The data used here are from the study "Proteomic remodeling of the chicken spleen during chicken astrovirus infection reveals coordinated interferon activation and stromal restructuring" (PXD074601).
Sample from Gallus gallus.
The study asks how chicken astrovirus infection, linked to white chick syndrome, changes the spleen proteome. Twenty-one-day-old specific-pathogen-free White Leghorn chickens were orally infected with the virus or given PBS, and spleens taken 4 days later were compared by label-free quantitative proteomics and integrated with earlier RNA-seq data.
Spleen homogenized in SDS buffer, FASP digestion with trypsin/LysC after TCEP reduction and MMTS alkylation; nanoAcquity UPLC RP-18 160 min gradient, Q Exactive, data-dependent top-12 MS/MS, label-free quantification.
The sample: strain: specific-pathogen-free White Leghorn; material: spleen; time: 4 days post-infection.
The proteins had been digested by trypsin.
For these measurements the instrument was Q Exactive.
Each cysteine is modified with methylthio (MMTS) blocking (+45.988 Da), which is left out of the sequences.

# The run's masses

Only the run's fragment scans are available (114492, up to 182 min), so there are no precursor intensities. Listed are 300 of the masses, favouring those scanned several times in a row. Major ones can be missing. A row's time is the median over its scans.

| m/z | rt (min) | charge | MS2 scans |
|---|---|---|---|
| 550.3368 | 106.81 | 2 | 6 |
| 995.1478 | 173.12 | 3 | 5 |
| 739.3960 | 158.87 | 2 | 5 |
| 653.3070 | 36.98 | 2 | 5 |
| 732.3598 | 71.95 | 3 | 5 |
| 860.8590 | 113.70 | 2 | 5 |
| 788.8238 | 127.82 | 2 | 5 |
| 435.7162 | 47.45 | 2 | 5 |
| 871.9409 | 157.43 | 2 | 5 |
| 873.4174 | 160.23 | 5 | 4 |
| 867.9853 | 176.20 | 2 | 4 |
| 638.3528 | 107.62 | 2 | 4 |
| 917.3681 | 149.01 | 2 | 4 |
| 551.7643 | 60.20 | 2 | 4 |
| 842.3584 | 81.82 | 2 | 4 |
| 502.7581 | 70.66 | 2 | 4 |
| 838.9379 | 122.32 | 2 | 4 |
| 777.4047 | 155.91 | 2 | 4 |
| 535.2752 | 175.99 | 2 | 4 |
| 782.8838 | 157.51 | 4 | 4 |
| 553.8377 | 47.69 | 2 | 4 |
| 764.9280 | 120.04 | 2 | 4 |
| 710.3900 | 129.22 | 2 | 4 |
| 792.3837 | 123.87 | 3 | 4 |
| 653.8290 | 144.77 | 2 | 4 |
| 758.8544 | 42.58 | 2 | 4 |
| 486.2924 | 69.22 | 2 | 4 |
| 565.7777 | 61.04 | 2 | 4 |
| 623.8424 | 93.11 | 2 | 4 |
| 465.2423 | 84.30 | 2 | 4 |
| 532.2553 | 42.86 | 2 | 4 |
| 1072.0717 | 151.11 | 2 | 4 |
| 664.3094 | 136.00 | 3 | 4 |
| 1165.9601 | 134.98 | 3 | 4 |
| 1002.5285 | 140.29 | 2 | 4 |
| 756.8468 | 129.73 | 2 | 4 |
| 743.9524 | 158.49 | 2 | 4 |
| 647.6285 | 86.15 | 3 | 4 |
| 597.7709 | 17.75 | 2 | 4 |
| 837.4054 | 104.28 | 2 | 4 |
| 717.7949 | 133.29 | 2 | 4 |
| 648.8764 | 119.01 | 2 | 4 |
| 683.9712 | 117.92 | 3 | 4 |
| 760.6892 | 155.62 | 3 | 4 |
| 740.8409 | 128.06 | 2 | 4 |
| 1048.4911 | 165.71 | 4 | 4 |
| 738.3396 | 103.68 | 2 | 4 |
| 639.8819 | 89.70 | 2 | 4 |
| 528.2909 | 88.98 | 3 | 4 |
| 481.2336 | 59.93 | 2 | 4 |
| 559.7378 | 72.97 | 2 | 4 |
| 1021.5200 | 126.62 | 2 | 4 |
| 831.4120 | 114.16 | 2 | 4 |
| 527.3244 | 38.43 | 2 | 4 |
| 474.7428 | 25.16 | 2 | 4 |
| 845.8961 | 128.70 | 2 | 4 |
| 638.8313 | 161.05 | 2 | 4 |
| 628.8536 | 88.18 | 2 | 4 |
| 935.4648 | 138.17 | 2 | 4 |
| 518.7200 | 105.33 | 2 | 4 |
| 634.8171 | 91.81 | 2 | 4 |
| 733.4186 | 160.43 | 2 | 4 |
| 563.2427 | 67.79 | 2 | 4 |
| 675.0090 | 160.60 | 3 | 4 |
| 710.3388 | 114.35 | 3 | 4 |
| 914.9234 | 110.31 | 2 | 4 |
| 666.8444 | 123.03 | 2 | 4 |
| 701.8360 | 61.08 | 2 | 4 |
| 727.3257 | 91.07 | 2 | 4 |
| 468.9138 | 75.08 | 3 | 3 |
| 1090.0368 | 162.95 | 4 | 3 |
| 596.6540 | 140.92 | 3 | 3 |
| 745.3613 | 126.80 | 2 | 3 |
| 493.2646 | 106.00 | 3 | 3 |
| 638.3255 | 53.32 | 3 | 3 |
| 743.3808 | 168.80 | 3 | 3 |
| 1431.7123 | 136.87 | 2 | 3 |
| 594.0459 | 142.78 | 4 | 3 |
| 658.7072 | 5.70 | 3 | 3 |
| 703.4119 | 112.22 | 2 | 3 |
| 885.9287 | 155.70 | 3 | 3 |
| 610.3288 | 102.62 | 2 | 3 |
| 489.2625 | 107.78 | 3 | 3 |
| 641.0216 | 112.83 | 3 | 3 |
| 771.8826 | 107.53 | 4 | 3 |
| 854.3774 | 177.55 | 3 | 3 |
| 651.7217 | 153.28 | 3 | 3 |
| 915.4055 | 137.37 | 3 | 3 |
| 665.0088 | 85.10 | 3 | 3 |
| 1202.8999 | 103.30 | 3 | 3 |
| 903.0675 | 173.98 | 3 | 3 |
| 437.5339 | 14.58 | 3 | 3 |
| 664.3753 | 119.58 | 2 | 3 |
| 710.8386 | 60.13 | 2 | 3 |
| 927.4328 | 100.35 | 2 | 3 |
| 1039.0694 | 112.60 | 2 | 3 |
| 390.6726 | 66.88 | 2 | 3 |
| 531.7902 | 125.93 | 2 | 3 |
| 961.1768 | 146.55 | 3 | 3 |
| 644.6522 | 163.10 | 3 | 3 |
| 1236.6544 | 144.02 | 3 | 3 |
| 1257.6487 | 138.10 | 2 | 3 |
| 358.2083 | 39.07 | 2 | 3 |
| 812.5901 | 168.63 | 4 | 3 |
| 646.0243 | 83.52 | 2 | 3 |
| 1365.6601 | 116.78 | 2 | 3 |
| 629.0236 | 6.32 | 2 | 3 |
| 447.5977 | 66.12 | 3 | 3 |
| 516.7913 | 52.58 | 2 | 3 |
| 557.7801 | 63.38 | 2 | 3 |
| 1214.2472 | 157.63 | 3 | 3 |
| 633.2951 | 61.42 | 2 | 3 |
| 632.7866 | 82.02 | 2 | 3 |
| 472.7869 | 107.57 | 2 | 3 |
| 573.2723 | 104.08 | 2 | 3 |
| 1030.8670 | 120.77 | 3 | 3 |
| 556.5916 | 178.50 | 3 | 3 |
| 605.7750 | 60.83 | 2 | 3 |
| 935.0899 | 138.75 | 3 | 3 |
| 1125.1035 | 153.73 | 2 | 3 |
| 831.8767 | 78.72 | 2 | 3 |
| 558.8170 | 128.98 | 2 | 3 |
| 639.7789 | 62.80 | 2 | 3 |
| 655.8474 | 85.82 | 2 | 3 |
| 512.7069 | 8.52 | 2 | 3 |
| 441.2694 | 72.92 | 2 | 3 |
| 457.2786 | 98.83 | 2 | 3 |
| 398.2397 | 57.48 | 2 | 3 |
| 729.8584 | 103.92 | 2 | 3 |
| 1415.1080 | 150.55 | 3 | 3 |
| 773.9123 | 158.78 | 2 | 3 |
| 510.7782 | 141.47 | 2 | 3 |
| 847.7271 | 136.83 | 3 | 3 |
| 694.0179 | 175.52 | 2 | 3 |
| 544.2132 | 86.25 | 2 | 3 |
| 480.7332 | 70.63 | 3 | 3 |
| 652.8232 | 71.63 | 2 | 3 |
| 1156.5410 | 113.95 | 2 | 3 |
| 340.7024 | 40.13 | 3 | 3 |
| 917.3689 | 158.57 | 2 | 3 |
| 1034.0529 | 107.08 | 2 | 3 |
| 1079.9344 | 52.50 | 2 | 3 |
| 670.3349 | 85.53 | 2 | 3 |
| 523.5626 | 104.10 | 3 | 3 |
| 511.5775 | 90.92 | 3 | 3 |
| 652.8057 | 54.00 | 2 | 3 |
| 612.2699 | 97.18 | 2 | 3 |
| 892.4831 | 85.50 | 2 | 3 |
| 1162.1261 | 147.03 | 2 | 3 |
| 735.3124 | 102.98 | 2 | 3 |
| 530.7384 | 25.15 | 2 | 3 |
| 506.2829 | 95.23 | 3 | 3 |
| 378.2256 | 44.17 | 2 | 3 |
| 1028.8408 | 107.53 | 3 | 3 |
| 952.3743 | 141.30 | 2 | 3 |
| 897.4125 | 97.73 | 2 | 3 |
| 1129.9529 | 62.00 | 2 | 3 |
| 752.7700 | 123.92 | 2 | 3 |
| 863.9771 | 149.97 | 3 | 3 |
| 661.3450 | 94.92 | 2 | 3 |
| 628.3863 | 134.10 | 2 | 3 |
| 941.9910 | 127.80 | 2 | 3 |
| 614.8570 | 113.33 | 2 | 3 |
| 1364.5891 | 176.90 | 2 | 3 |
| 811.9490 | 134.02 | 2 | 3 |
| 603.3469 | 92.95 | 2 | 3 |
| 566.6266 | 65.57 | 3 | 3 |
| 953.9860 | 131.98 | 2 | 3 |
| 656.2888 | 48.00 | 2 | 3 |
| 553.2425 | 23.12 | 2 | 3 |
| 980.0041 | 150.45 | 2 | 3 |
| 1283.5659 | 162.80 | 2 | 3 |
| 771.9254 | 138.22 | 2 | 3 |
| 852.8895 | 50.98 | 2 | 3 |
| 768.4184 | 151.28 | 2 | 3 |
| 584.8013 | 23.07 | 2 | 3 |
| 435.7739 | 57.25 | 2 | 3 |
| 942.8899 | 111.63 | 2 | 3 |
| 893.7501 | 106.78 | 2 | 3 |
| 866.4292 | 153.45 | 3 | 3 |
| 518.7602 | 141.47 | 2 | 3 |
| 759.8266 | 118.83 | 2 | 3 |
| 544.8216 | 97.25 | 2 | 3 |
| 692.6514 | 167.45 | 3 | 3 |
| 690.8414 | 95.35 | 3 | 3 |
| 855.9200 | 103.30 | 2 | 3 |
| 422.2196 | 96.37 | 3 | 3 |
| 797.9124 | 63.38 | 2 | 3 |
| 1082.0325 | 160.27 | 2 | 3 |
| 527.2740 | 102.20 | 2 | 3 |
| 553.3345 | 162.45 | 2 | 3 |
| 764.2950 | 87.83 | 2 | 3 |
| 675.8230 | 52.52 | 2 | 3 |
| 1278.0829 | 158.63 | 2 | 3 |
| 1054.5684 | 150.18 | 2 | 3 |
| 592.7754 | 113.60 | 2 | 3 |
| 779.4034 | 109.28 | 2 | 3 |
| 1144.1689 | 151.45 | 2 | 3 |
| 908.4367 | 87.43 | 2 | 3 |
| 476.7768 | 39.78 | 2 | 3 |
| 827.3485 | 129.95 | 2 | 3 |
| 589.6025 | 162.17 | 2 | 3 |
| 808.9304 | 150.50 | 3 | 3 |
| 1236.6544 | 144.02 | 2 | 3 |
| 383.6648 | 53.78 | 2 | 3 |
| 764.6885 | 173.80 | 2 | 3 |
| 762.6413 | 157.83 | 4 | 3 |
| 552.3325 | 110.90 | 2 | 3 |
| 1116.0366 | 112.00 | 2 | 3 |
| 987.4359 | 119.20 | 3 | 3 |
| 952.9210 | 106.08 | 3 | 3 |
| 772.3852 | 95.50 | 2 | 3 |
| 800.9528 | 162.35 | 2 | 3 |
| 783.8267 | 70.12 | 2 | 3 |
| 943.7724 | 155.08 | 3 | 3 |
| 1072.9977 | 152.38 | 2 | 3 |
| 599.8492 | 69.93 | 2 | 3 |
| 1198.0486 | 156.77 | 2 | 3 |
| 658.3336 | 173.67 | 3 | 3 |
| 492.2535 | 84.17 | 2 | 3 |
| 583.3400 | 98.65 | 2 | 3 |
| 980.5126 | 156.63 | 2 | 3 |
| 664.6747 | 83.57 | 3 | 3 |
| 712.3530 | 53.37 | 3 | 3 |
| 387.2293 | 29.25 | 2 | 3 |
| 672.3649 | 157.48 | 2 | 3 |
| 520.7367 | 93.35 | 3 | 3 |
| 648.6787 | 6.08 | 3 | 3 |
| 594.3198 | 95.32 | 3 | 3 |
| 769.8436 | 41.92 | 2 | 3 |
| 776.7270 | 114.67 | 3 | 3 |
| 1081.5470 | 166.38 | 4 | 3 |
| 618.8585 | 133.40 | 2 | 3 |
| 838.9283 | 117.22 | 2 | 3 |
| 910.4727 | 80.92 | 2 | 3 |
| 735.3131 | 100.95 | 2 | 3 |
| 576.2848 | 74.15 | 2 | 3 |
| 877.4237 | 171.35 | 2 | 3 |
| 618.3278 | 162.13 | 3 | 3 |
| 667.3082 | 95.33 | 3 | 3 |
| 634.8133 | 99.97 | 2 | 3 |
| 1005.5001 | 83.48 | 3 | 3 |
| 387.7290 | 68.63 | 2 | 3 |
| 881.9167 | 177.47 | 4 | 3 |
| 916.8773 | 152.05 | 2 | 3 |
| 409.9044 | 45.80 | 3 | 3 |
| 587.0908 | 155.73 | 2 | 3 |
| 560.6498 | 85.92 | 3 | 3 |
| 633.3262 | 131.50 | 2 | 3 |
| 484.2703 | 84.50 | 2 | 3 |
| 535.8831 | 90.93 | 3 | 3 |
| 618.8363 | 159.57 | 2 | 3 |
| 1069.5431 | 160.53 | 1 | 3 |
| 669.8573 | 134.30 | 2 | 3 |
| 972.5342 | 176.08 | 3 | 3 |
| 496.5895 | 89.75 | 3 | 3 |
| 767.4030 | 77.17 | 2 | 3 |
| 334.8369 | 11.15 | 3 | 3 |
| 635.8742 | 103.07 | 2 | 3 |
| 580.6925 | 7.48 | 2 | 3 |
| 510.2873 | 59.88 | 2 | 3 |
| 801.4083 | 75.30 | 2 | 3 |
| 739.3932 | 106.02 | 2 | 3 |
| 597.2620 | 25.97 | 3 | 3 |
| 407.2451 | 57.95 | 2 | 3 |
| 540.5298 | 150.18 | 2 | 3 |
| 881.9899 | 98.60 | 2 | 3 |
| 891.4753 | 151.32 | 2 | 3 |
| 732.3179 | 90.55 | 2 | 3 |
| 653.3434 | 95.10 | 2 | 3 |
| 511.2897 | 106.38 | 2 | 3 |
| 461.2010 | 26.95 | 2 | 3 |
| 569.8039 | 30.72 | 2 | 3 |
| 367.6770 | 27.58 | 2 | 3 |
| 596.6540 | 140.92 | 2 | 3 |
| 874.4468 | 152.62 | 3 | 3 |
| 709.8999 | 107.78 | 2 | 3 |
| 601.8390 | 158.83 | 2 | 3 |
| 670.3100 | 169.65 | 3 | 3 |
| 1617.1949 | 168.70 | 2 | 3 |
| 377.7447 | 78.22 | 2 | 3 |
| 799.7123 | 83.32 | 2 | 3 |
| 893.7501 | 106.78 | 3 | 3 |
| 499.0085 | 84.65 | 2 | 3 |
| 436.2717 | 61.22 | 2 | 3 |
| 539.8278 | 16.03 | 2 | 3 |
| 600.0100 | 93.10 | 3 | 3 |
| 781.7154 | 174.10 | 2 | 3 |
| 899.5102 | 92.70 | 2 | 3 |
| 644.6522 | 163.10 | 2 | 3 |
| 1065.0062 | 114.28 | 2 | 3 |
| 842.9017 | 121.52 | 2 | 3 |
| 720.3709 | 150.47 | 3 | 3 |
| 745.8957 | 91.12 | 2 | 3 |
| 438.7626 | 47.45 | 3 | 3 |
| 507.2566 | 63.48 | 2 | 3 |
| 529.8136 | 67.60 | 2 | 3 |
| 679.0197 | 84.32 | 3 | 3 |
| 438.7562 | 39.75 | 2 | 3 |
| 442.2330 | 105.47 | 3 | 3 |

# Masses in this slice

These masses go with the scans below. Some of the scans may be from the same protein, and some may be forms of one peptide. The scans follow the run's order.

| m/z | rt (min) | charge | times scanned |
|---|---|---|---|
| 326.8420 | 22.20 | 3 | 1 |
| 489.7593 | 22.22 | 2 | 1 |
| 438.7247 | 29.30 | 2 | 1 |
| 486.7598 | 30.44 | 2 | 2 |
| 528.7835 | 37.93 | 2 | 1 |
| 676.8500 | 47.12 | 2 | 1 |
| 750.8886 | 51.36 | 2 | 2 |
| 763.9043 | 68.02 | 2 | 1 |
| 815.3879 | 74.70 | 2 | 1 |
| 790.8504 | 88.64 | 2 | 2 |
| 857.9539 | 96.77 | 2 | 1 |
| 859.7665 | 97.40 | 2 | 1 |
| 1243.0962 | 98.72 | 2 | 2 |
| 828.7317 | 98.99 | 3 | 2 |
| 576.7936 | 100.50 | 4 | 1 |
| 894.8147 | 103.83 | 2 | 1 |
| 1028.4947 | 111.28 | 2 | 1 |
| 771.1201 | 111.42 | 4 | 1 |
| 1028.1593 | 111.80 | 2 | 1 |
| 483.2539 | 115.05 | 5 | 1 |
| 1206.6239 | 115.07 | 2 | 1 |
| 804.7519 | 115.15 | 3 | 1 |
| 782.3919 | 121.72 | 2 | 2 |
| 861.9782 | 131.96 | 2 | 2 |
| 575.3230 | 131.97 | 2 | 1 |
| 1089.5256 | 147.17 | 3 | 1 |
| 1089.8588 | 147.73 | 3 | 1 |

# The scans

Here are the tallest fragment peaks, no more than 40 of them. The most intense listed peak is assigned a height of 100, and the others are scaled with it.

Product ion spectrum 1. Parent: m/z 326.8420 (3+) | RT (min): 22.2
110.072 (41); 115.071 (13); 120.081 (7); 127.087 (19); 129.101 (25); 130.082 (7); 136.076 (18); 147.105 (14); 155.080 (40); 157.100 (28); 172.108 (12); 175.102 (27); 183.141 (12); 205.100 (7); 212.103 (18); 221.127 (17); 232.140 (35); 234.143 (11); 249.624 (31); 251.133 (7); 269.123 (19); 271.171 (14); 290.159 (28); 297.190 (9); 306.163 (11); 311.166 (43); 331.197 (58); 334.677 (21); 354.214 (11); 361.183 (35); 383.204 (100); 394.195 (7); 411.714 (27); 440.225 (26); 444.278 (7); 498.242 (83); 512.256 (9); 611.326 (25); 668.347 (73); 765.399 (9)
Peptide: VGGPGLHEGR
Conf.: 99%
Alternative assignments: none found
Matched peaks:
232.140  y2
361.183  y3
498.242  y4
249.624  y4²⁺
611.326  y5
306.163  y5²⁺
668.347  y6
334.677  y6²⁺
765.399  y7
383.204  y7²⁺
411.714  y8²⁺
440.225  y9²⁺
157.100  b2
129.101  a2
127.087  int(GP-CO)
155.080  int(GP)
212.103  int(GGP)
269.123  int(GGPG)
110.072  imm(H)

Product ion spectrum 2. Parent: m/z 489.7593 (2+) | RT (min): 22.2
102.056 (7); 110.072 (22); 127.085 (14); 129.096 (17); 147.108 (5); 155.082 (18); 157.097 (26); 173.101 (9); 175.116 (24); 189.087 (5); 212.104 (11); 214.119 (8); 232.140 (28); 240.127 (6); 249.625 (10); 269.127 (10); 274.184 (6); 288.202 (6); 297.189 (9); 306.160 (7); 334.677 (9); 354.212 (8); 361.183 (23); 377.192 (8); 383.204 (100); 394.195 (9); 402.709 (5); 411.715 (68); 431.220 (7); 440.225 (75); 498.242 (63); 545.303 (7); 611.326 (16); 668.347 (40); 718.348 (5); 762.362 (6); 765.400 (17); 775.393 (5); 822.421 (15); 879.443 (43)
Same neutral mass as scan 1, in a different charge state and at about the same time. Shared peaks include scan 1's y4, y5, y6, y6²⁺, y7, y7²⁺, y8²⁺ and y9²⁺.
Peptide: VGGPGLHEGR
Conf.: 99%
Alternative assignments: none found
Matched peaks:
232.140  y2
361.183  y3
498.242  y4
611.326  y5
668.347  y6
334.677  y6²⁺
765.400  y7
383.204  y7²⁺
822.421  y8
411.715  y8²⁺
879.443  y9
440.225  y9²⁺
157.097  b2
214.119  b3
431.220  y9-H2O²⁺
127.085  int(GP-CO)
155.082  int(GP)
212.104  int(GGP)
102.056  imm(E)
110.072  imm(H)

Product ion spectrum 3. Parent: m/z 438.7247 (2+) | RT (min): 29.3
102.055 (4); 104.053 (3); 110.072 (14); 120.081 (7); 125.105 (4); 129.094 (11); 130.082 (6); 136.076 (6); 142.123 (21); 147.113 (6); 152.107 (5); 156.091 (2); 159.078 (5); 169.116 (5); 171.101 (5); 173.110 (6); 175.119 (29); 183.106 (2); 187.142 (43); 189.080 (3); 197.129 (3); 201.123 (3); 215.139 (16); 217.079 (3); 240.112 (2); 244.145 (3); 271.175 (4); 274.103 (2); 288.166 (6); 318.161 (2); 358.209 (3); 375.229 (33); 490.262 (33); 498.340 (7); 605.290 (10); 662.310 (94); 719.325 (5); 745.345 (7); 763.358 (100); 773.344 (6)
Peptide: ITGDDSLR
Conf.: 99%
Alternative assignments: none found
Matched peaks:
175.119  y1
490.262  y4
605.290  y5
662.310  y6
763.358  y7
215.139  b2
271.175  y2-NH3
358.209  y3-NH3
745.345  y7-H2O
197.129  b2-H2O
187.142  a2
159.078  int(TG)
201.123  int(SL)
274.103  int(TGD)

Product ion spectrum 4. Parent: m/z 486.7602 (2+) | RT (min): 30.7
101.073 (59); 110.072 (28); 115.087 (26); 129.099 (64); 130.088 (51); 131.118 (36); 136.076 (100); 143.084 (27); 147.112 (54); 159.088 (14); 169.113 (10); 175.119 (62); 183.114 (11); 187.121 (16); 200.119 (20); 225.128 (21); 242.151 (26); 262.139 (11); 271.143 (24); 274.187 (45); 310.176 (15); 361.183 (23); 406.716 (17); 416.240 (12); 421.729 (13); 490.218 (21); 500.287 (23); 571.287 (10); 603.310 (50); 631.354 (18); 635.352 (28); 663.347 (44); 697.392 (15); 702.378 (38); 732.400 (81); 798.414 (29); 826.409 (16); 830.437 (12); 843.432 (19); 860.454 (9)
Peptide: AAQVLEGER
Conf.: 99%
Alternative assignments: none found
Matched peaks:
175.119  y1
361.183  y3
603.310  y5
702.378  y6
830.437  y7
143.084  b2
271.143  b3
406.716  y7-H2O²⁺
115.087  a2
101.073  imm(Q)

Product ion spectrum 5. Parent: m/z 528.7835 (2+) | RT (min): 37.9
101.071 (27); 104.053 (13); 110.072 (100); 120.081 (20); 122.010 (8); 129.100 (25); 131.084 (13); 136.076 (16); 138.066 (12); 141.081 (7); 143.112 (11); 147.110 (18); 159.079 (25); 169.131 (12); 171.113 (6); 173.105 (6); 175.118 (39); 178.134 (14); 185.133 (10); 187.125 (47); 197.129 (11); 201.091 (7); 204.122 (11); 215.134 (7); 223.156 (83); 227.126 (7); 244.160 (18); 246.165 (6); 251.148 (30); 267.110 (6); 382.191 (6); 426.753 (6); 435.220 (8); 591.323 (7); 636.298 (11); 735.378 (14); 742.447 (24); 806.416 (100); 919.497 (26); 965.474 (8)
Peptide: HIAGSPFTAR
Conf.: 99%
Alternative assignments: none found
Matched peaks:
175.118  y1
591.323  y5
735.378  y7
806.416  y8
919.497  y9
251.148  b2
223.156  a2
110.072  imm(H)
120.081  imm(F)

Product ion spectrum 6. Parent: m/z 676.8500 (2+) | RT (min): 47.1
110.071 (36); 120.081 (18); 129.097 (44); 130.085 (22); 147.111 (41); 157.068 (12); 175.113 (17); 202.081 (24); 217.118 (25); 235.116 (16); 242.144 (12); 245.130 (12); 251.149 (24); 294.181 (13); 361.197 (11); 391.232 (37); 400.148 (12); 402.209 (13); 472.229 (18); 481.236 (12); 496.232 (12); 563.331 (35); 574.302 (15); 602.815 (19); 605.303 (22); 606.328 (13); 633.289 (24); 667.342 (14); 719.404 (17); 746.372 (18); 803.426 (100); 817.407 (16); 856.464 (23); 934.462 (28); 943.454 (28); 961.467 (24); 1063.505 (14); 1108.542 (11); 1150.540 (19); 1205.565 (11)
Peptide: FGGPHHIAGSPFK as its M+1 isotope
Conf.: 99%
Alternative assignments: none found
Matched peaks:
147.111  y1
294.181  y2
391.232  y3
606.328  y6
719.404  y7
856.464  y8
574.302  y11²⁺
602.815  y12²⁺
496.232  b5
633.289  b6
746.372  b7
817.407  b8
961.467  b10
481.236  b10²⁺
1205.565  b12
130.085  y1-NH3
943.454  b10-H2O
472.229  b10-H2O²⁺
667.342  precursor-H2O²⁺
245.130  int(PF)
251.149  int(HI)
110.071  imm(H)
120.081  imm(F)

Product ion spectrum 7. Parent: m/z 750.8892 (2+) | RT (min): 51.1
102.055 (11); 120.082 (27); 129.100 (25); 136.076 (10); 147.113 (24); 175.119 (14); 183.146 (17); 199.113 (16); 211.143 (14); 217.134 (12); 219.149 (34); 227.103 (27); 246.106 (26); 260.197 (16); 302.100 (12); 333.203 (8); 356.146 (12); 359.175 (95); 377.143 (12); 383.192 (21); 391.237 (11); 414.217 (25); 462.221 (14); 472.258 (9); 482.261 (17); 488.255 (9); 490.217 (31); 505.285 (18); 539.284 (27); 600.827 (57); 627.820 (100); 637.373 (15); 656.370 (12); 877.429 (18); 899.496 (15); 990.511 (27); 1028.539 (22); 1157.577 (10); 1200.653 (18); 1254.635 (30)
Peptide: FVPEESGVHSVSVK
Conf.: 90%
Alternative assignments: none found
Matched peaks:
147.113  y1
656.370  y6
899.496  y9
1028.539  y10
1157.577  y11
1254.635  y12
627.820  y12²⁺
219.149  a2
356.146  int(PEE)
102.055  imm(E)
120.082  imm(F)

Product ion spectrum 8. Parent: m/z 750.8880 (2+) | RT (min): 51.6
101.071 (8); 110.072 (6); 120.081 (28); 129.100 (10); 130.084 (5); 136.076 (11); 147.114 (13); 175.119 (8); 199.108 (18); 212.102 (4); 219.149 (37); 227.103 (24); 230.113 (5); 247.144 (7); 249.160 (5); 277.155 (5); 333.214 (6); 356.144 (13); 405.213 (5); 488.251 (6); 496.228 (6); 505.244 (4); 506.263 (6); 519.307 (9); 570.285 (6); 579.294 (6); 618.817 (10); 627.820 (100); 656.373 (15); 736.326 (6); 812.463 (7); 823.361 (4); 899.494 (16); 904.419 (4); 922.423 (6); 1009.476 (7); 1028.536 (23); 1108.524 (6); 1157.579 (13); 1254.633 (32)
The same precursor as scan 7. Shared peaks include that scan's y1, y6, y9, y10, y11, y12 and y12²⁺.
Peptide: FVPEESGVHSVSVK
Conf.: 99%
Alternative assignments: none found
Matched peaks:
147.114  y1
333.214  y3
656.373  y6
812.463  y8
899.494  y9
1028.536  y10
1157.579  y11
579.294  y11²⁺
1254.633  y12
627.820  y12²⁺
247.144  b2
130.084  y1-NH3
506.263  y10-NH3²⁺
570.285  y11-H2O²⁺
618.817  y12-H2O²⁺
219.149  a2
199.108  int(PE-CO)
227.103  int(PE)
356.144  int(PEE)
110.072  imm(H)
120.081  imm(F)

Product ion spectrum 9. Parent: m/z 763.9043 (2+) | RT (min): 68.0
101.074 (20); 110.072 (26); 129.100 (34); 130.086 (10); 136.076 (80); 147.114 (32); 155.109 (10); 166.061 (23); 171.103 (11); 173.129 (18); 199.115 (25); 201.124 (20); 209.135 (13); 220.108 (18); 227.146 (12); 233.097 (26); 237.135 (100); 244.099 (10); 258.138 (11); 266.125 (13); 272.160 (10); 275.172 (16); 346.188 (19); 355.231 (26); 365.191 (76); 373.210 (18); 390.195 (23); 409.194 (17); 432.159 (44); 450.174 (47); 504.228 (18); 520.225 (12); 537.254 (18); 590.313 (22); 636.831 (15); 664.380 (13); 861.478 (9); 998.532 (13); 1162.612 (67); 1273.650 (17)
Peptide: VHQPASFAVSLN(+0.98)GAK
Conf.: 90%
Alternative assignments: none found
Matched peaks:
147.114  y1
275.172  y3
390.195  y4
590.313  y6
1162.612  y12
237.135  b2
365.191  b3
130.086  y1-NH3
201.124  y2-NH3
1273.650  y13-NH3
636.831  y13-H2O²⁺
266.125  int(HQ)
110.072  imm(H)

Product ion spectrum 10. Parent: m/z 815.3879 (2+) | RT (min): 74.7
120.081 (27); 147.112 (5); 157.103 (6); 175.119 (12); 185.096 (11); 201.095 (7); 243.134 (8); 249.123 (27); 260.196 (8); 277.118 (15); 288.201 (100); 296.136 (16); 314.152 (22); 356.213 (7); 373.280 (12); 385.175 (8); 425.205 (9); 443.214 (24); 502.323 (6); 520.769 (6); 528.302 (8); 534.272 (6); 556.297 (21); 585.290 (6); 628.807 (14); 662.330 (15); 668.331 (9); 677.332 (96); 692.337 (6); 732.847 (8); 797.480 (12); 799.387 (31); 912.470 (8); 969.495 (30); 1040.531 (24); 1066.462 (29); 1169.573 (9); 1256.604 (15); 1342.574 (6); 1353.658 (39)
Peptide: FEPSEAGLHQMDIR
Conf.: 99%
Alternative assignments: none found
Matched peaks:
175.119  y1
288.201  y2
534.272  y4
662.330  y5
799.387  y6
912.470  y7
969.495  y8
1040.531  y9
520.769  y9²⁺
1169.573  y10
585.290  y10²⁺
1256.604  y11
628.807  y11²⁺
1353.658  y12
677.332  y12²⁺
277.118  b2
1342.574  b12
668.331  y12-H2O²⁺
732.847  y13-H2O²⁺
249.123  a2
120.081  imm(F)

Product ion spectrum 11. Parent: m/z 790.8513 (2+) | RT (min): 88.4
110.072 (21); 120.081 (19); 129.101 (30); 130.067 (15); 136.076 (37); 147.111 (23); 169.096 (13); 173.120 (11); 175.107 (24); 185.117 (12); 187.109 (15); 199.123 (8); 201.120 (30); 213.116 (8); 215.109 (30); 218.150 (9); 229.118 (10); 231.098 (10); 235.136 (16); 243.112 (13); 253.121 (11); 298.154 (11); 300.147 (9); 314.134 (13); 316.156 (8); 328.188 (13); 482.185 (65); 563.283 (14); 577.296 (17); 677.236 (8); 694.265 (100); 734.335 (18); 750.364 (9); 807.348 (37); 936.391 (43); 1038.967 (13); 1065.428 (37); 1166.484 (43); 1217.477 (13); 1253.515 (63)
Peptide: VDISTEELPDGTCR
Conf.: 99%
Alternative assignments: none found
Matched peaks:
482.185  y4
694.265  y6
807.348  y7
936.391  y8
1065.428  y9
1166.484  y10
1253.515  y11
328.188  b3
677.236  y6-NH3
187.109  a2
229.118  int(DI)
231.098  int(TE)

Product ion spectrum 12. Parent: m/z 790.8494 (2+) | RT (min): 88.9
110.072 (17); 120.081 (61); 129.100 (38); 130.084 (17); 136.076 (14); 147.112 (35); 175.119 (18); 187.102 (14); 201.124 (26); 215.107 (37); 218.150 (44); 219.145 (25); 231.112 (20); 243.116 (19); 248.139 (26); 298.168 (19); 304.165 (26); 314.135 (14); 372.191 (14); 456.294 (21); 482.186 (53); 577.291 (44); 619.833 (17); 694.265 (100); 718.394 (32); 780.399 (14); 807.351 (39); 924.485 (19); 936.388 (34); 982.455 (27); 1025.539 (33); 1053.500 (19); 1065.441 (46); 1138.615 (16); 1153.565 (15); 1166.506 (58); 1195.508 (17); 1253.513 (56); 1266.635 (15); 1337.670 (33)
Same precursor as scan 11. Recurring here: that scan's y4, y6, y7, y8, y9 and y11.
Peptide: VDISTEELPDGTCR
Conf.: 99%
Alternative assignments: none found
Matched peaks:
175.119  y1
482.186  y4
694.265  y6
807.351  y7
936.388  y8
1065.441  y9
1253.513  y11

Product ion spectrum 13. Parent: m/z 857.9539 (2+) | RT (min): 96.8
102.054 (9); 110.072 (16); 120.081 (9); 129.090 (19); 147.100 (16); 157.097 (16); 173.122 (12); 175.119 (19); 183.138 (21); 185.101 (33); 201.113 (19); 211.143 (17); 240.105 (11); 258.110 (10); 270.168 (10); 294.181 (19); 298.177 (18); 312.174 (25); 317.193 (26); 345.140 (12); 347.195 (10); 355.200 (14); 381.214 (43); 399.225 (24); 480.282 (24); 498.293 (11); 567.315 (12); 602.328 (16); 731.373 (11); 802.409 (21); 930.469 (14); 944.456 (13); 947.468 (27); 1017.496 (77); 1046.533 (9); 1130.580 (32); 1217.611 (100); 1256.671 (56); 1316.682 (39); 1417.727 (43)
Peptide: SPITVSISQAELGDAAR
Conf.: 99%
Alternative assignments: none found
Matched peaks:
175.119  y1
317.193  y3
602.328  y6
731.373  y7
802.409  y8
930.469  y9
1017.496  y10
1130.580  y11
1217.611  y12
1316.682  y13
1417.727  y14
298.177  b3
399.225  b4
498.293  b5
381.214  b4-H2O
480.282  b5-H2O
567.315  b6-H2O
157.097  a2
211.143  int(PI)
258.110  int(DAA)
102.054  imm(E)

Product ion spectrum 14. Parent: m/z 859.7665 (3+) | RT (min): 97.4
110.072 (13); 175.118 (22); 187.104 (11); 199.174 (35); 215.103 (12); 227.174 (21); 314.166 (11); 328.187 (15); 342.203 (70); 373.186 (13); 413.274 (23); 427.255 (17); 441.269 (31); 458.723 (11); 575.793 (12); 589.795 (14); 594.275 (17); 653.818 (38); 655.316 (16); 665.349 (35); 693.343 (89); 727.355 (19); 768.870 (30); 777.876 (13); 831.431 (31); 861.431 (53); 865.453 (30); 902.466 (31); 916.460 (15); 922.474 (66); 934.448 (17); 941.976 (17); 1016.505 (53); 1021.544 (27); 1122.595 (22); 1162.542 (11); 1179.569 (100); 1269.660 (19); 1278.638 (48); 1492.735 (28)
Peptide: DRGQHVPGSPFQFTVGPLGEGGAHK as its M+2 isotope
Conf.: 90%
Alternative assignments: none found
Matched peaks:
655.316  y7
865.453  y9
922.474  y10
1021.544  y11
1122.595  y12
1269.660  y13
941.976  y19²⁺
594.275  b5
693.343  b6
934.448  b9
589.795  b11²⁺
653.818  b12²⁺
727.355  b13²⁺
777.876  b14²⁺
458.723  b9-H2O²⁺
768.870  b14-H2O²⁺
665.349  a6
373.186  int(PFQ)
110.072  imm(H)

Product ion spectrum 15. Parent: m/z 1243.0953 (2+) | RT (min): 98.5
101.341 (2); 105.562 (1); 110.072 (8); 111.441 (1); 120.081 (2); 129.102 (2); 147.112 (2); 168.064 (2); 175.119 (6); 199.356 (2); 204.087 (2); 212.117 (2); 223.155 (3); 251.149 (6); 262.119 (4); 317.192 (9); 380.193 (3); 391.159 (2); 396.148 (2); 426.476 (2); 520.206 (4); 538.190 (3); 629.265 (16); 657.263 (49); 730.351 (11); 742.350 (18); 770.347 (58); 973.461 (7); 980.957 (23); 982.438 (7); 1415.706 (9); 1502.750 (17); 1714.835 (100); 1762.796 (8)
Peptide: FNEEHIPDSPFVVTAAPNSDAAR as its M+1 isotope
Conf.: 99%
Alternative assignments: none found
Matched peaks:
175.119  y1
317.192  y3
730.351  y7
973.461  y10
1415.706  y14
1502.750  y15
1714.835  y17
262.119  b2
391.159  b3
520.206  b4
657.263  b5
770.347  b6
982.438  b8
629.265  a5
742.350  a6
223.155  int(HI-CO)
251.149  int(HI)
380.193  int(EHI)
396.148  int(EEH)
110.072  imm(H)
120.081  imm(F)

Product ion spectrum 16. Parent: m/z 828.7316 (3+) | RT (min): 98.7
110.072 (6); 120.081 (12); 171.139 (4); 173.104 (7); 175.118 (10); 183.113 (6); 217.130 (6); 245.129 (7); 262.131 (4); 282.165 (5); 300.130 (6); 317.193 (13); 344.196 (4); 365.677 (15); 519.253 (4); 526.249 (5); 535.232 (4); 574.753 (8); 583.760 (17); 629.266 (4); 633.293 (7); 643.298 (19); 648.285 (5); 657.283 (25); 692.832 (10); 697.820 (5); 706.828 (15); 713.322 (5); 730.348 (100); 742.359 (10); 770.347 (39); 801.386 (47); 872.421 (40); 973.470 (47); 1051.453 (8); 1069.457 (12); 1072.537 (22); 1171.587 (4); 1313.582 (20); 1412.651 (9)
Peptide: FNEEHIPDSPFVVTAAPNSDAAR
Conf.: 99%
Alternative assignments: none found
Matched peaks:
175.118  y1
317.193  y3
519.253  y5
633.293  y6
730.348  y7
365.677  y7²⁺
801.386  y8
872.421  y9
973.470  y10
1072.537  y11
770.347  b6
1069.457  b9
535.232  b9²⁺
583.760  b10²⁺
1313.582  b11
1412.651  b12
706.828  b12²⁺
713.322  y7-NH3
1051.453  b9-H2O
574.753  b10-H2O²⁺
648.285  b11-H2O²⁺
697.820  b12-H2O²⁺
245.129  int(PF)
344.196  int(PFV)
110.072  imm(H)
120.081  imm(F)

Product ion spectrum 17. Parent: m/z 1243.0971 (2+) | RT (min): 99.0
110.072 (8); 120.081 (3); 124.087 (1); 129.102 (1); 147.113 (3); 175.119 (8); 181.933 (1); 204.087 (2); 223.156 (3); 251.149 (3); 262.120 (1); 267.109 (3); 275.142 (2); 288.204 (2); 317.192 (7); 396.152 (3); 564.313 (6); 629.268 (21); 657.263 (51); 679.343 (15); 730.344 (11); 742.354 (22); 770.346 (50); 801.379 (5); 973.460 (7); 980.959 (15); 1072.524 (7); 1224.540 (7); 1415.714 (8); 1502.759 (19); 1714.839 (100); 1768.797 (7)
Peptide: FNEEHIPDSPFVVTAAPNSDAAR as its M+1 isotope
Conf.: 99%
Alternative assignments: none found
Matched peaks:
175.119  y1
317.192  y3
730.344  y7
801.379  y8
973.460  y10
1072.524  y11
1415.714  y14
1502.759  y15
1714.839  y17
262.120  b2
657.263  b5
770.346  b6
629.268  a5
742.354  a6
223.156  int(HI-CO)
251.149  int(HI)
267.109  int(EH)
396.152  int(EEH)
110.072  imm(H)
120.081  imm(F)

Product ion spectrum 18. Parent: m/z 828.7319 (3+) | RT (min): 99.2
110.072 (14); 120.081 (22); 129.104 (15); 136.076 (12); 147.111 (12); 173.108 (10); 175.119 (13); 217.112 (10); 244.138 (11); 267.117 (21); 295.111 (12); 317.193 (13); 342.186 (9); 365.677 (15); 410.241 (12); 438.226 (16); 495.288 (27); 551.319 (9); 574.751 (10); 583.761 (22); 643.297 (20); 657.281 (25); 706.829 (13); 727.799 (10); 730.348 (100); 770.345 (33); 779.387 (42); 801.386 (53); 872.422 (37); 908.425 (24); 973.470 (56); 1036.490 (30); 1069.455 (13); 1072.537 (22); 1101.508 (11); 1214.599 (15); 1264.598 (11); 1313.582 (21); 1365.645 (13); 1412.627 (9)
Same precursor as scan 16. Recurring here: scan 16's y1, y3, y7, y7²⁺, y8, y9, y10 and y11.
Peptide: FNEEHIPDSPFVVTAAPNSDAAR
Conf.: 99%
Alternative assignments: none found
Matched peaks:
175.119  y1
317.193  y3
730.348  y7
365.677  y7²⁺
801.386  y8
872.422  y9
973.470  y10
1072.537  y11
770.345  b6
1069.455  b9
583.761  b10²⁺
1313.582  b11
706.829  b12²⁺
574.751  b10-H2O²⁺
110.072  imm(H)
120.081  imm(F)

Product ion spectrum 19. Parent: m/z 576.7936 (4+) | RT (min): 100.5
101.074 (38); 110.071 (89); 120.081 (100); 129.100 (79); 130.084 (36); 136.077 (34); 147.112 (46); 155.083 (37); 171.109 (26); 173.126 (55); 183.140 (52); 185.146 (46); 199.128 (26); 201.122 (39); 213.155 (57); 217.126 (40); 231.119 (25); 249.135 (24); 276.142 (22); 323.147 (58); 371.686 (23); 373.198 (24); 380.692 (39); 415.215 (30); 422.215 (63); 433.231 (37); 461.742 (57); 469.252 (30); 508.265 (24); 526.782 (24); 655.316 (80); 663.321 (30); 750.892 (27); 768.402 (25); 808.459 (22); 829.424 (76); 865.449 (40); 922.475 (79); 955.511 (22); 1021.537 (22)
Peptide: GQHVPGSPFQFTVGPLGEGGAHK
Conf.: 99%
Alternative assignments: none found
Matched peaks:
147.112  y1
469.252  y5
655.316  y7
768.402  y8
865.449  y9
433.231  y9²⁺
922.475  y10
461.742  y10²⁺
1021.537  y11
323.147  b3
422.215  b4
663.321  b7
380.692  b8²⁺
371.686  b8-H2O²⁺
155.083  int(PG)
201.122  int(TV)
110.071  imm(H)
120.081  imm(F)

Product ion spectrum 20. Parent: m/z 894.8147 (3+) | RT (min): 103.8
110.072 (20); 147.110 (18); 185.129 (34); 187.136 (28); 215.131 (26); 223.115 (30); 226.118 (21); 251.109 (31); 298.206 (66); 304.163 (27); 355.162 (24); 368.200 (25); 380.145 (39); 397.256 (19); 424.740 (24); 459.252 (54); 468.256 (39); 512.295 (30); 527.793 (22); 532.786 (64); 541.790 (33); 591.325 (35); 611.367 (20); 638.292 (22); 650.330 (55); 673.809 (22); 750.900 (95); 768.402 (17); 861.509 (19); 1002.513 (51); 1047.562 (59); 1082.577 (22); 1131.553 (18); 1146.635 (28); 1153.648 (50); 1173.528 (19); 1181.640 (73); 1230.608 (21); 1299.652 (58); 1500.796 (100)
Peptide: LRDGHVGISFVPQEVGEHLVHISR as its M+1 isotope
Conf.: 90%
Alternative assignments: none found
Matched peaks:
512.295  y4
611.367  y5
861.509  y7
1047.562  y9
1146.635  y10
1500.796  y13
750.900  y13²⁺
368.200  b7²⁺
424.740  b8²⁺
468.256  b9²⁺
1082.577  b10
541.790  b10²⁺
1181.640  b11
591.325  b11²⁺
768.402  b14²⁺
459.252  b9-H2O²⁺
532.786  b10-H2O²⁺
1153.648  a11
226.118  int(PQ)
355.162  int(PQE)
110.072  imm(H)

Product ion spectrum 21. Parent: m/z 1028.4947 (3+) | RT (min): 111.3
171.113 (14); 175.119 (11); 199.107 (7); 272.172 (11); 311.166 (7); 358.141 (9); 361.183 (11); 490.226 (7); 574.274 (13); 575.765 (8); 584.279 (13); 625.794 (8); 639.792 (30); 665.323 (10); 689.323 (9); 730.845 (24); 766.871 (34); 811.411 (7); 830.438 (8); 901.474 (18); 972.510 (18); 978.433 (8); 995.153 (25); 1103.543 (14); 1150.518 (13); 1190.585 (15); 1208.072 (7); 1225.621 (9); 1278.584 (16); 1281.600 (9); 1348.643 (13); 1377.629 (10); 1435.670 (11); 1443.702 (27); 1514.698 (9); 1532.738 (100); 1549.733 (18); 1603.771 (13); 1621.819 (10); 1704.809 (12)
Peptide: MPEPTAHDVTAQVTAPSGTSMAAQVLEGER as its M+2 isotope
Conf.: 99%
Alternative assignments: none found
Matched peaks:
175.119  y1
361.183  y3
490.226  y4
830.438  y7
901.474  y8
972.510  y9
1103.543  y10
1190.585  y11
1348.643  y13
1435.670  y14
1532.738  y15
766.871  y15²⁺
1603.771  y16
1704.809  y17
358.141  b3
978.433  b9
1150.518  b11
575.765  b11²⁺
1278.584  b12
639.792  b12²⁺
1377.629  b13
689.323  b13²⁺
1549.733  b15
730.845  b14-H2O²⁺
171.113  int(PT-CO)
199.107  int(PT)

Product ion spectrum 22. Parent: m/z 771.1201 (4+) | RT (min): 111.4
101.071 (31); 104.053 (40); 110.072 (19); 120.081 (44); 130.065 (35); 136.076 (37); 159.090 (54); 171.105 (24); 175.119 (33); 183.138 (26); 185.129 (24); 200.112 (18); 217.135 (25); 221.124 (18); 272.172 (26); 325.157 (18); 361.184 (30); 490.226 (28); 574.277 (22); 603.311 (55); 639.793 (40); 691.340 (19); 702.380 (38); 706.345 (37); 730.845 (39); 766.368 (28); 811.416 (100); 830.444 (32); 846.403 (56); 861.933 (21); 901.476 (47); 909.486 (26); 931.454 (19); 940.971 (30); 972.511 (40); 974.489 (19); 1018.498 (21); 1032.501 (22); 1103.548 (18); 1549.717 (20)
Relative to scan 4, the neutral mass is about 2108.95 Da heavier. The peaks in common include scan 4's y1, y3, y5, y6 and y7.
Peptide: MPEPTAHDVTAQVTAPSGTSMAAQVLEGER
Conf.: 90%
Alternative assignments: none found
Matched peaks:
175.119  y1
361.184  y3
490.226  y4
603.311  y5
702.380  y6
830.444  y7
901.476  y8
972.511  y9
1103.548  y10
639.793  b12²⁺
730.845  b14-H2O²⁺
766.368  b15-H2O²⁺
101.071  imm(Q)
104.053  imm(M)
110.072  imm(H)

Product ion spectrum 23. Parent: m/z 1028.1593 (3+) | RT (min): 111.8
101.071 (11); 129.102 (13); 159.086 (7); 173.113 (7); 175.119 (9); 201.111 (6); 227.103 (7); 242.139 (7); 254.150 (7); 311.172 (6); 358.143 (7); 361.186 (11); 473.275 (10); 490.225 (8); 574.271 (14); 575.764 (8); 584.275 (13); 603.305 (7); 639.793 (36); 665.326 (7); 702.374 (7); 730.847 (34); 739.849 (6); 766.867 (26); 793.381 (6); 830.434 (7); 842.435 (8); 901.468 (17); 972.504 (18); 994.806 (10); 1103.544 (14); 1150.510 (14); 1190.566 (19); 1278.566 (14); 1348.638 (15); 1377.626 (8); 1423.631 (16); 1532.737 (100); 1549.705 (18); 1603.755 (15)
Peptide: MPEPTAHDVTAQVTAPSGTSMAAQVLEGER as its M+1 isotope
Conf.: 99%
Alternative assignments: none found
Matched peaks:
175.119  y1
361.186  y3
490.225  y4
603.305  y5
702.374  y6
830.434  y7
901.468  y8
972.504  y9
1103.544  y10
1190.566  y11
1348.638  y13
1532.737  y15
766.867  y15²⁺
1603.755  y16
358.143  b3
1150.510  b11
575.764  b11²⁺
1278.566  b12
639.793  b12²⁺
1377.626  b13
739.849  b14²⁺
1549.705  b15
793.381  y16-H2O²⁺
730.847  b14-H2O²⁺
227.103  int(PE)
101.071  imm(Q)

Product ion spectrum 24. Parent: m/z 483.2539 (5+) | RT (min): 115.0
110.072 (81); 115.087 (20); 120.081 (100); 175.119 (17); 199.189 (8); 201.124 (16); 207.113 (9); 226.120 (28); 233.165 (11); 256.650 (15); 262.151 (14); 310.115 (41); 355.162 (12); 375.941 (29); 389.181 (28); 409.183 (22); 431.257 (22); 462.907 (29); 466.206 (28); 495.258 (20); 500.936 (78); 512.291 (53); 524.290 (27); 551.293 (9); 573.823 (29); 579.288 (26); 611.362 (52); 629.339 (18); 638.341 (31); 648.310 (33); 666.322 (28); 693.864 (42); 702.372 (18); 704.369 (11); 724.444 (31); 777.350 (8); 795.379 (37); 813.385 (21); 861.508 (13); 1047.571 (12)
Peptide: DGHVGISFVPQEVGEHLVHISR
Conf.: 99%
Alternative assignments: none found
Matched peaks:
175.119  y1
262.151  y2
512.291  y4
256.650  y4²⁺
611.362  y5
724.444  y6
861.508  y7
431.257  y7²⁺
1047.571  y9
524.290  y9²⁺
573.823  y10²⁺
638.341  y11²⁺
702.372  y12²⁺
500.936  y13³⁺
310.115  b3
409.183  b4
466.206  b5
579.288  b6
666.322  b7
813.385  b8
629.339  y11-H2O²⁺
693.864  y12-NH3²⁺
648.310  b7-H2O
795.379  b8-H2O
551.293  a6
201.124  int(IS)
226.120  int(PQ)
355.162  int(PQE)
110.072  imm(H)
120.081  imm(F)

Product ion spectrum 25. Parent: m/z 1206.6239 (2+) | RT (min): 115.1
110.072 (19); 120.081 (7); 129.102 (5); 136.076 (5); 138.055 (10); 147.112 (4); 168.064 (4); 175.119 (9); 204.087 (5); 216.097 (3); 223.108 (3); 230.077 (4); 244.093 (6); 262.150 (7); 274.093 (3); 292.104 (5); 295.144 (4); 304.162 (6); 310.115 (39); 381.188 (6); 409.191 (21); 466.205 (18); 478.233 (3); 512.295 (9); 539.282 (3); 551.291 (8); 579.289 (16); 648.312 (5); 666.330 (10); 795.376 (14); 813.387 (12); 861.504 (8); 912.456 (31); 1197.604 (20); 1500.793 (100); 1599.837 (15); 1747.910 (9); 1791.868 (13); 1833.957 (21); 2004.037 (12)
The same neutral mass as scan 24, at another charge and at about the same time. Shared peaks include scan 24's b3, b5, b6, b8, y1, y2, y4 and y7.
Peptide: DGHVGISFVPQEVGEHLVHISR
Conf.: 99%
Alternative assignments: none found
Matched peaks:
175.119  y1
262.150  y2
512.295  y4
861.504  y7
1500.793  y13
1833.957  y16
310.115  b3
466.205  b5
579.289  b6
813.387  b8
912.456  b9
292.104  b3-H2O
648.312  b7-H2O
795.376  b8-H2O
551.291  a6
110.072  imm(H)
120.081  imm(F)

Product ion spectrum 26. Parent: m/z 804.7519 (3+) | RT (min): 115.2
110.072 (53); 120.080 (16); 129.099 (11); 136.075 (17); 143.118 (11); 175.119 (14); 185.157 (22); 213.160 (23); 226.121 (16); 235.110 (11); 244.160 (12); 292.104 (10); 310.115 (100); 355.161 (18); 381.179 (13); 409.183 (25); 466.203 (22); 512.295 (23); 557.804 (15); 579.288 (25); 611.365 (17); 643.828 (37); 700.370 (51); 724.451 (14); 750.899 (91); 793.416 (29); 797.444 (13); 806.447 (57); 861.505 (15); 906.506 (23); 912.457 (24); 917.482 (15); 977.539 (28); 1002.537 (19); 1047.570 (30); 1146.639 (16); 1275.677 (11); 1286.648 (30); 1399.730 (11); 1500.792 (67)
Same neutral mass as scan 25, in a different charge state and at about the same time. Recurring here: that scan's b3, b5, b6, b9, y1, y4, y7 and y13.
Peptide: DGHVGISFVPQEVGEHLVHISR
Conf.: 99%
Alternative assignments: none found
Matched peaks:
175.119  y1
512.295  y4
611.365  y5
724.451  y6
861.505  y7
1047.570  y9
1146.639  y10
1275.677  y11
1500.792  y13
750.899  y13²⁺
917.482  y16²⁺
1002.537  y18²⁺
310.115  b3
409.183  b4
466.203  b5
579.288  b6
912.457  b9
292.104  b3-H2O
213.160  int(LV)
235.110  int(SF)
355.161  int(PQE)
110.072  imm(H)
120.080  imm(F)

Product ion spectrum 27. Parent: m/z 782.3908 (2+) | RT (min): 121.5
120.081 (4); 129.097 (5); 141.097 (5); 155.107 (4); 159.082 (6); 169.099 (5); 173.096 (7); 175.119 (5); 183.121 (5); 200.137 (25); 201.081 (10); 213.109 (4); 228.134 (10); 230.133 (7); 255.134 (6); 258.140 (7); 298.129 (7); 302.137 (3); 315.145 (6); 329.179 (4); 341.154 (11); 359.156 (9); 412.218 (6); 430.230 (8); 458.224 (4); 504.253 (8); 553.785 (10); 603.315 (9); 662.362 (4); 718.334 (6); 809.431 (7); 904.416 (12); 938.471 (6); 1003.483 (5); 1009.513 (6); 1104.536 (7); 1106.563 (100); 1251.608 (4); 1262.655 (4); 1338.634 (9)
Peptide: AETGVPAEFSIWTR
Conf.: 99%
Alternative assignments: none found
Matched peaks:
175.119  y1
662.362  y5
809.431  y6
938.471  y7
1009.513  y8
1106.563  y9
553.785  y9²⁺
603.315  y10²⁺
1262.655  y11
302.137  b3
359.156  b4
458.224  b5
430.230  a5
169.099  int(PA)
120.081  imm(F)
Likely also present: NISFTVWDVGGQDK, 2+, precursor 783.38. Ions: b2 228.134, y7 718.334, y8 904.416, y9 1003.483, y10 1104.536, y11 1251.608, y12 1338.634

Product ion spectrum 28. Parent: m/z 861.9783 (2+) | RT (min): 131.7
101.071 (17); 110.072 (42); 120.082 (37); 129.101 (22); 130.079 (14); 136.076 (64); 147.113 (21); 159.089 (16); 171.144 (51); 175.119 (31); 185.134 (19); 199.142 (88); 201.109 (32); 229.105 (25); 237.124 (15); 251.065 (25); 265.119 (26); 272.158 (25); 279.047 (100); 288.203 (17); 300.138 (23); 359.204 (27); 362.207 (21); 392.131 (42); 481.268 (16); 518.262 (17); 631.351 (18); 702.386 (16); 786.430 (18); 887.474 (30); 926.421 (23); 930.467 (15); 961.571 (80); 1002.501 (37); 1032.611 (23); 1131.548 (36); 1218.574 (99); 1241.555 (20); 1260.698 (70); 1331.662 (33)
Peptide: VVYTPMAPGSYLIAIK
Conf.: 90%
Alternative assignments: none found
Matched peaks:
147.113  y1
961.571  y9
1032.611  y10
1260.698  y12
199.142  b2
362.207  b3
129.101  y1-H2O
300.138  int(PMA)
518.262  int(PGSYL)
136.076  imm(Y)
Likely also present: CELLSEDTGALWSPR, 2+, precursor 861.89. Ions: y1 175.119, b2 279.047, y3 359.204, b3 392.131, y7 786.430, y8 887.474, y9 1002.501, y10 1131.548, y11 1218.574, y12 1331.662

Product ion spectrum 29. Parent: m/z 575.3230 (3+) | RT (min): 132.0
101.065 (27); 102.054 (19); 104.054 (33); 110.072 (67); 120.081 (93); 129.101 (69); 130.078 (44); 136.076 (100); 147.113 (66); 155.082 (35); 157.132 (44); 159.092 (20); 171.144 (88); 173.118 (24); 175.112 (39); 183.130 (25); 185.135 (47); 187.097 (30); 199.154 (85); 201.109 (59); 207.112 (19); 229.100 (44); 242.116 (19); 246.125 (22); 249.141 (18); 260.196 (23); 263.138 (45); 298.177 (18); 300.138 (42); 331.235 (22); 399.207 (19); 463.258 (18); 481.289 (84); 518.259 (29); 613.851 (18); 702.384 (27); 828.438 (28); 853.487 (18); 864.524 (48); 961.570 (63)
Peptide: VVYTPMAPGSYLIAIK as its M+1 isotope
Conf.: 90%
Alternative assignments: none found
Matched peaks:
147.113  y1
260.196  y2
331.235  y3
864.524  y8
961.570  y9
481.289  y9²⁺
463.258  b4
129.101  y1-H2O
242.116  int(PGS)
300.138  int(PMA)
518.259  int(PGSYL)
104.054  imm(M)
136.076  imm(Y)

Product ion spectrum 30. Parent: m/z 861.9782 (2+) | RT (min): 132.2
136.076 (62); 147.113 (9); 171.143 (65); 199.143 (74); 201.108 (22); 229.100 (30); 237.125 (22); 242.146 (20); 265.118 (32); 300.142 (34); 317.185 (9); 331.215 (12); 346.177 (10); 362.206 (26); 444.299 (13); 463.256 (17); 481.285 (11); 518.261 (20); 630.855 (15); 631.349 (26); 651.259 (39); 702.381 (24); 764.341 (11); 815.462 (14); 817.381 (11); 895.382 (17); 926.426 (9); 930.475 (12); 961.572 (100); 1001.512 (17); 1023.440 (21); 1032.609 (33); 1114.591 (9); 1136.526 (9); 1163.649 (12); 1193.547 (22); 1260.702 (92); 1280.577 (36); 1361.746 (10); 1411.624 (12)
The same precursor as scan 28. Recurring here: that scan's b2, b3, y1, y9, y10 and y12.
Peptide: VVYTPMAPGSYLIAIK
Conf.: 90%
Alternative assignments: none found
Matched peaks:
147.113  y1
961.572  y9
481.285  y9²⁺
1032.609  y10
1163.649  y11
1260.702  y12
630.855  y12²⁺
1361.746  y13
199.143  b2
362.206  b3
463.256  b4
201.108  int(PM-CO)
229.100  int(PM)
237.125  int(YT-CO)
265.118  int(YT)
518.261  int(PGSYL)
631.349  int(PGSYLI)
136.076  imm(Y)

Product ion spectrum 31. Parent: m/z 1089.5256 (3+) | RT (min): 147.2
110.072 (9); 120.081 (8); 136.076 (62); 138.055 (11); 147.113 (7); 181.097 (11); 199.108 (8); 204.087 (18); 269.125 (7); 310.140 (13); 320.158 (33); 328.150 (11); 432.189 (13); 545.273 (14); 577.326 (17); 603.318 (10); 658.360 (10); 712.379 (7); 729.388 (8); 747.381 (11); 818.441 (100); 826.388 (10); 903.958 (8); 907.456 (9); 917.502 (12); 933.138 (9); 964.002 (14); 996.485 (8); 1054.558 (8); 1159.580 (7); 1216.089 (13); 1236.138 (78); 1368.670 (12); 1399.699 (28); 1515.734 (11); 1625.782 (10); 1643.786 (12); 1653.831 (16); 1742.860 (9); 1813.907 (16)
Peptide: VGYCPTEPGNYIIAVQFGEQHVPGSPFSVK
Conf.: 90%
Alternative assignments: none found
Matched peaks:
147.113  y1
577.326  y5
818.441  y8
917.502  y9
1054.558  y10
1368.670  y13
1515.734  y14
1643.786  y15
1742.860  y16
1813.907  y17
907.456  y17²⁺
964.002  y18²⁺
1236.138  y23²⁺
1399.699  y26²⁺
320.158  b3
1625.782  y15-H2O
181.097  int(PT-H2O)
199.108  int(PT)
110.072  imm(H)
120.081  imm(F)
136.076  imm(Y)

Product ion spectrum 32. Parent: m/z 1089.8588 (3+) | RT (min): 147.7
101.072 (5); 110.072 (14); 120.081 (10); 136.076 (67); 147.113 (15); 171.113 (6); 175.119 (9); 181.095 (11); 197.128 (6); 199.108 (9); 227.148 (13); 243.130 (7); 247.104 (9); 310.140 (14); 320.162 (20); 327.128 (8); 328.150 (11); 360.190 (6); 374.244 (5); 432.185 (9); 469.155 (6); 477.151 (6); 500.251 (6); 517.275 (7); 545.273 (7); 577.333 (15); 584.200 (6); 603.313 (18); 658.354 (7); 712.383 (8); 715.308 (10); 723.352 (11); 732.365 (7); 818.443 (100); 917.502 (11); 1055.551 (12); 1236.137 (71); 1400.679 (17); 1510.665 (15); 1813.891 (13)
Peptide: VGYCPTEPGNYIIAVQFGEQHVPGSPFSVK as its M+1 isotope
Conf.: 90%
Alternative assignments: none found
Matched peaks:
147.113  y1
577.333  y5
818.443  y8
917.502  y9
1813.891  y17
1236.137  y23²⁺
320.162  b3
469.155  b4
171.113  int(AV)
197.128  int(VP)
199.108  int(PT)
310.140  int(PTE-H2O)
328.150  int(PTE)
432.185  int(PGNY)
545.273  int(PGNYI)
658.354  int(PGNYII)
101.072  imm(Q)
110.072  imm(H)
120.081  imm(F)
136.076  imm(Y)

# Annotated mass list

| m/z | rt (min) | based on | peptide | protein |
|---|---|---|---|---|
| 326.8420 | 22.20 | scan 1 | VGGPGLHEGR | Filamin (Q90WF1) |
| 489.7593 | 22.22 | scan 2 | VGGPGLHEGR | Filamin (Q90WF1) |
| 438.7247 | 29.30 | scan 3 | ITGDDSLR | Filamin (Q90WF1) |
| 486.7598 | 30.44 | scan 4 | AAQVLEGER | Filamin (Q90WF1) |
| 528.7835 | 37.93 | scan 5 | HIAGSPFTAR | Filamin (Q90WF1) |
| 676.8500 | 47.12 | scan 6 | FGGPHHIAGSPFK as its M+1 isotope | Filamin (Q90WF1) |
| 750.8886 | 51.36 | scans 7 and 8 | FVPEESGVHSVSVK | Filamin (Q90WF1) |
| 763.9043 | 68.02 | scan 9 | VHQPASFAVSLN(+0.98)GAK | Filamin (Q90WF1) |
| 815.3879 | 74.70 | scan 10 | FEPSEAGLHQMDIR | Filamin (Q90WF1) |
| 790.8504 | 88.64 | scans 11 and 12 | VDISTEELPDGTCR | Filamin (Q90WF1) |
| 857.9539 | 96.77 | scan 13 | SPITVSISQAELGDAAR | Filamin (Q90WF1) |
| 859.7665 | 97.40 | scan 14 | DRGQHVPGSPFQFTVGPLGEGGAHK as its M+2 isotope | Filamin (Q90WF1) |
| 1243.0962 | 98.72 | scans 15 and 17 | FNEEHIPDSPFVVTAAPNSDAAR as its M+1 isotope | Filamin (Q90WF1) |
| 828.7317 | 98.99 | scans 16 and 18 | FNEEHIPDSPFVVTAAPNSDAAR | Filamin (Q90WF1) |
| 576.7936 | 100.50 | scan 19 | GQHVPGSPFQFTVGPLGEGGAHK | Filamin (Q90WF1) |
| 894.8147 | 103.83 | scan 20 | LRDGHVGISFVPQEVGEHLVHISR as its M+1 isotope | Filamin (Q90WF1) |
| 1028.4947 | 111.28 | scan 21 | MPEPTAHDVTAQVTAPSGTSMAAQVLEGER as its M+2 isotope | Filamin (Q90WF1) |
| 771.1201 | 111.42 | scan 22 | MPEPTAHDVTAQVTAPSGTSMAAQVLEGER | Filamin (Q90WF1) |
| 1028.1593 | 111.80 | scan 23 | MPEPTAHDVTAQVTAPSGTSMAAQVLEGER as its M+1 isotope | Filamin (Q90WF1) |
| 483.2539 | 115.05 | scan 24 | DGHVGISFVPQEVGEHLVHISR | Filamin (Q90WF1) |
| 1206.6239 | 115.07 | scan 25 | DGHVGISFVPQEVGEHLVHISR | Filamin (Q90WF1) |
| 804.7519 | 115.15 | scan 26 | DGHVGISFVPQEVGEHLVHISR | Filamin (Q90WF1) |
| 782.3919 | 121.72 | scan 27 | AETGVPAEFSIWTR | Filamin (Q90WF1) |
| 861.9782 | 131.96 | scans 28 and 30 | VVYTPMAPGSYLIAIK | Filamin (Q90WF1) |
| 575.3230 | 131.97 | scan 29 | VVYTPMAPGSYLIAIK as its M+1 isotope | Filamin (Q90WF1) |
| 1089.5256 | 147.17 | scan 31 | VGYCPTEPGNYIIAVQFGEQHVPGSPFSVK | Filamin (Q90WF1) |
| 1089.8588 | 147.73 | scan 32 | VGYCPTEPGNYIIAVQFGEQHVPGSPFSVK as its M+1 isotope | Filamin (Q90WF1) |

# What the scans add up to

- Scans 1, 2, 3, 4, 5, 6, 7, 8, 9, 10, 11, 12, 13, 14, 15, 16, 17, 18, 19, 20, 21, 22, 23, 24, 25, 26, 27, 28, 29, 30, 31 and 32: 19 peptides of Filamin (Q90WF1). These scans cover residues 1781-1794, 1891-1908, 1951-1974, 1982-1998, 2001-2010, 2039-2082, 2115-2144, 2151-2189, 2200-2213, 2260-2282, 2296-2310 and 2434-2462 of its 2610 residues.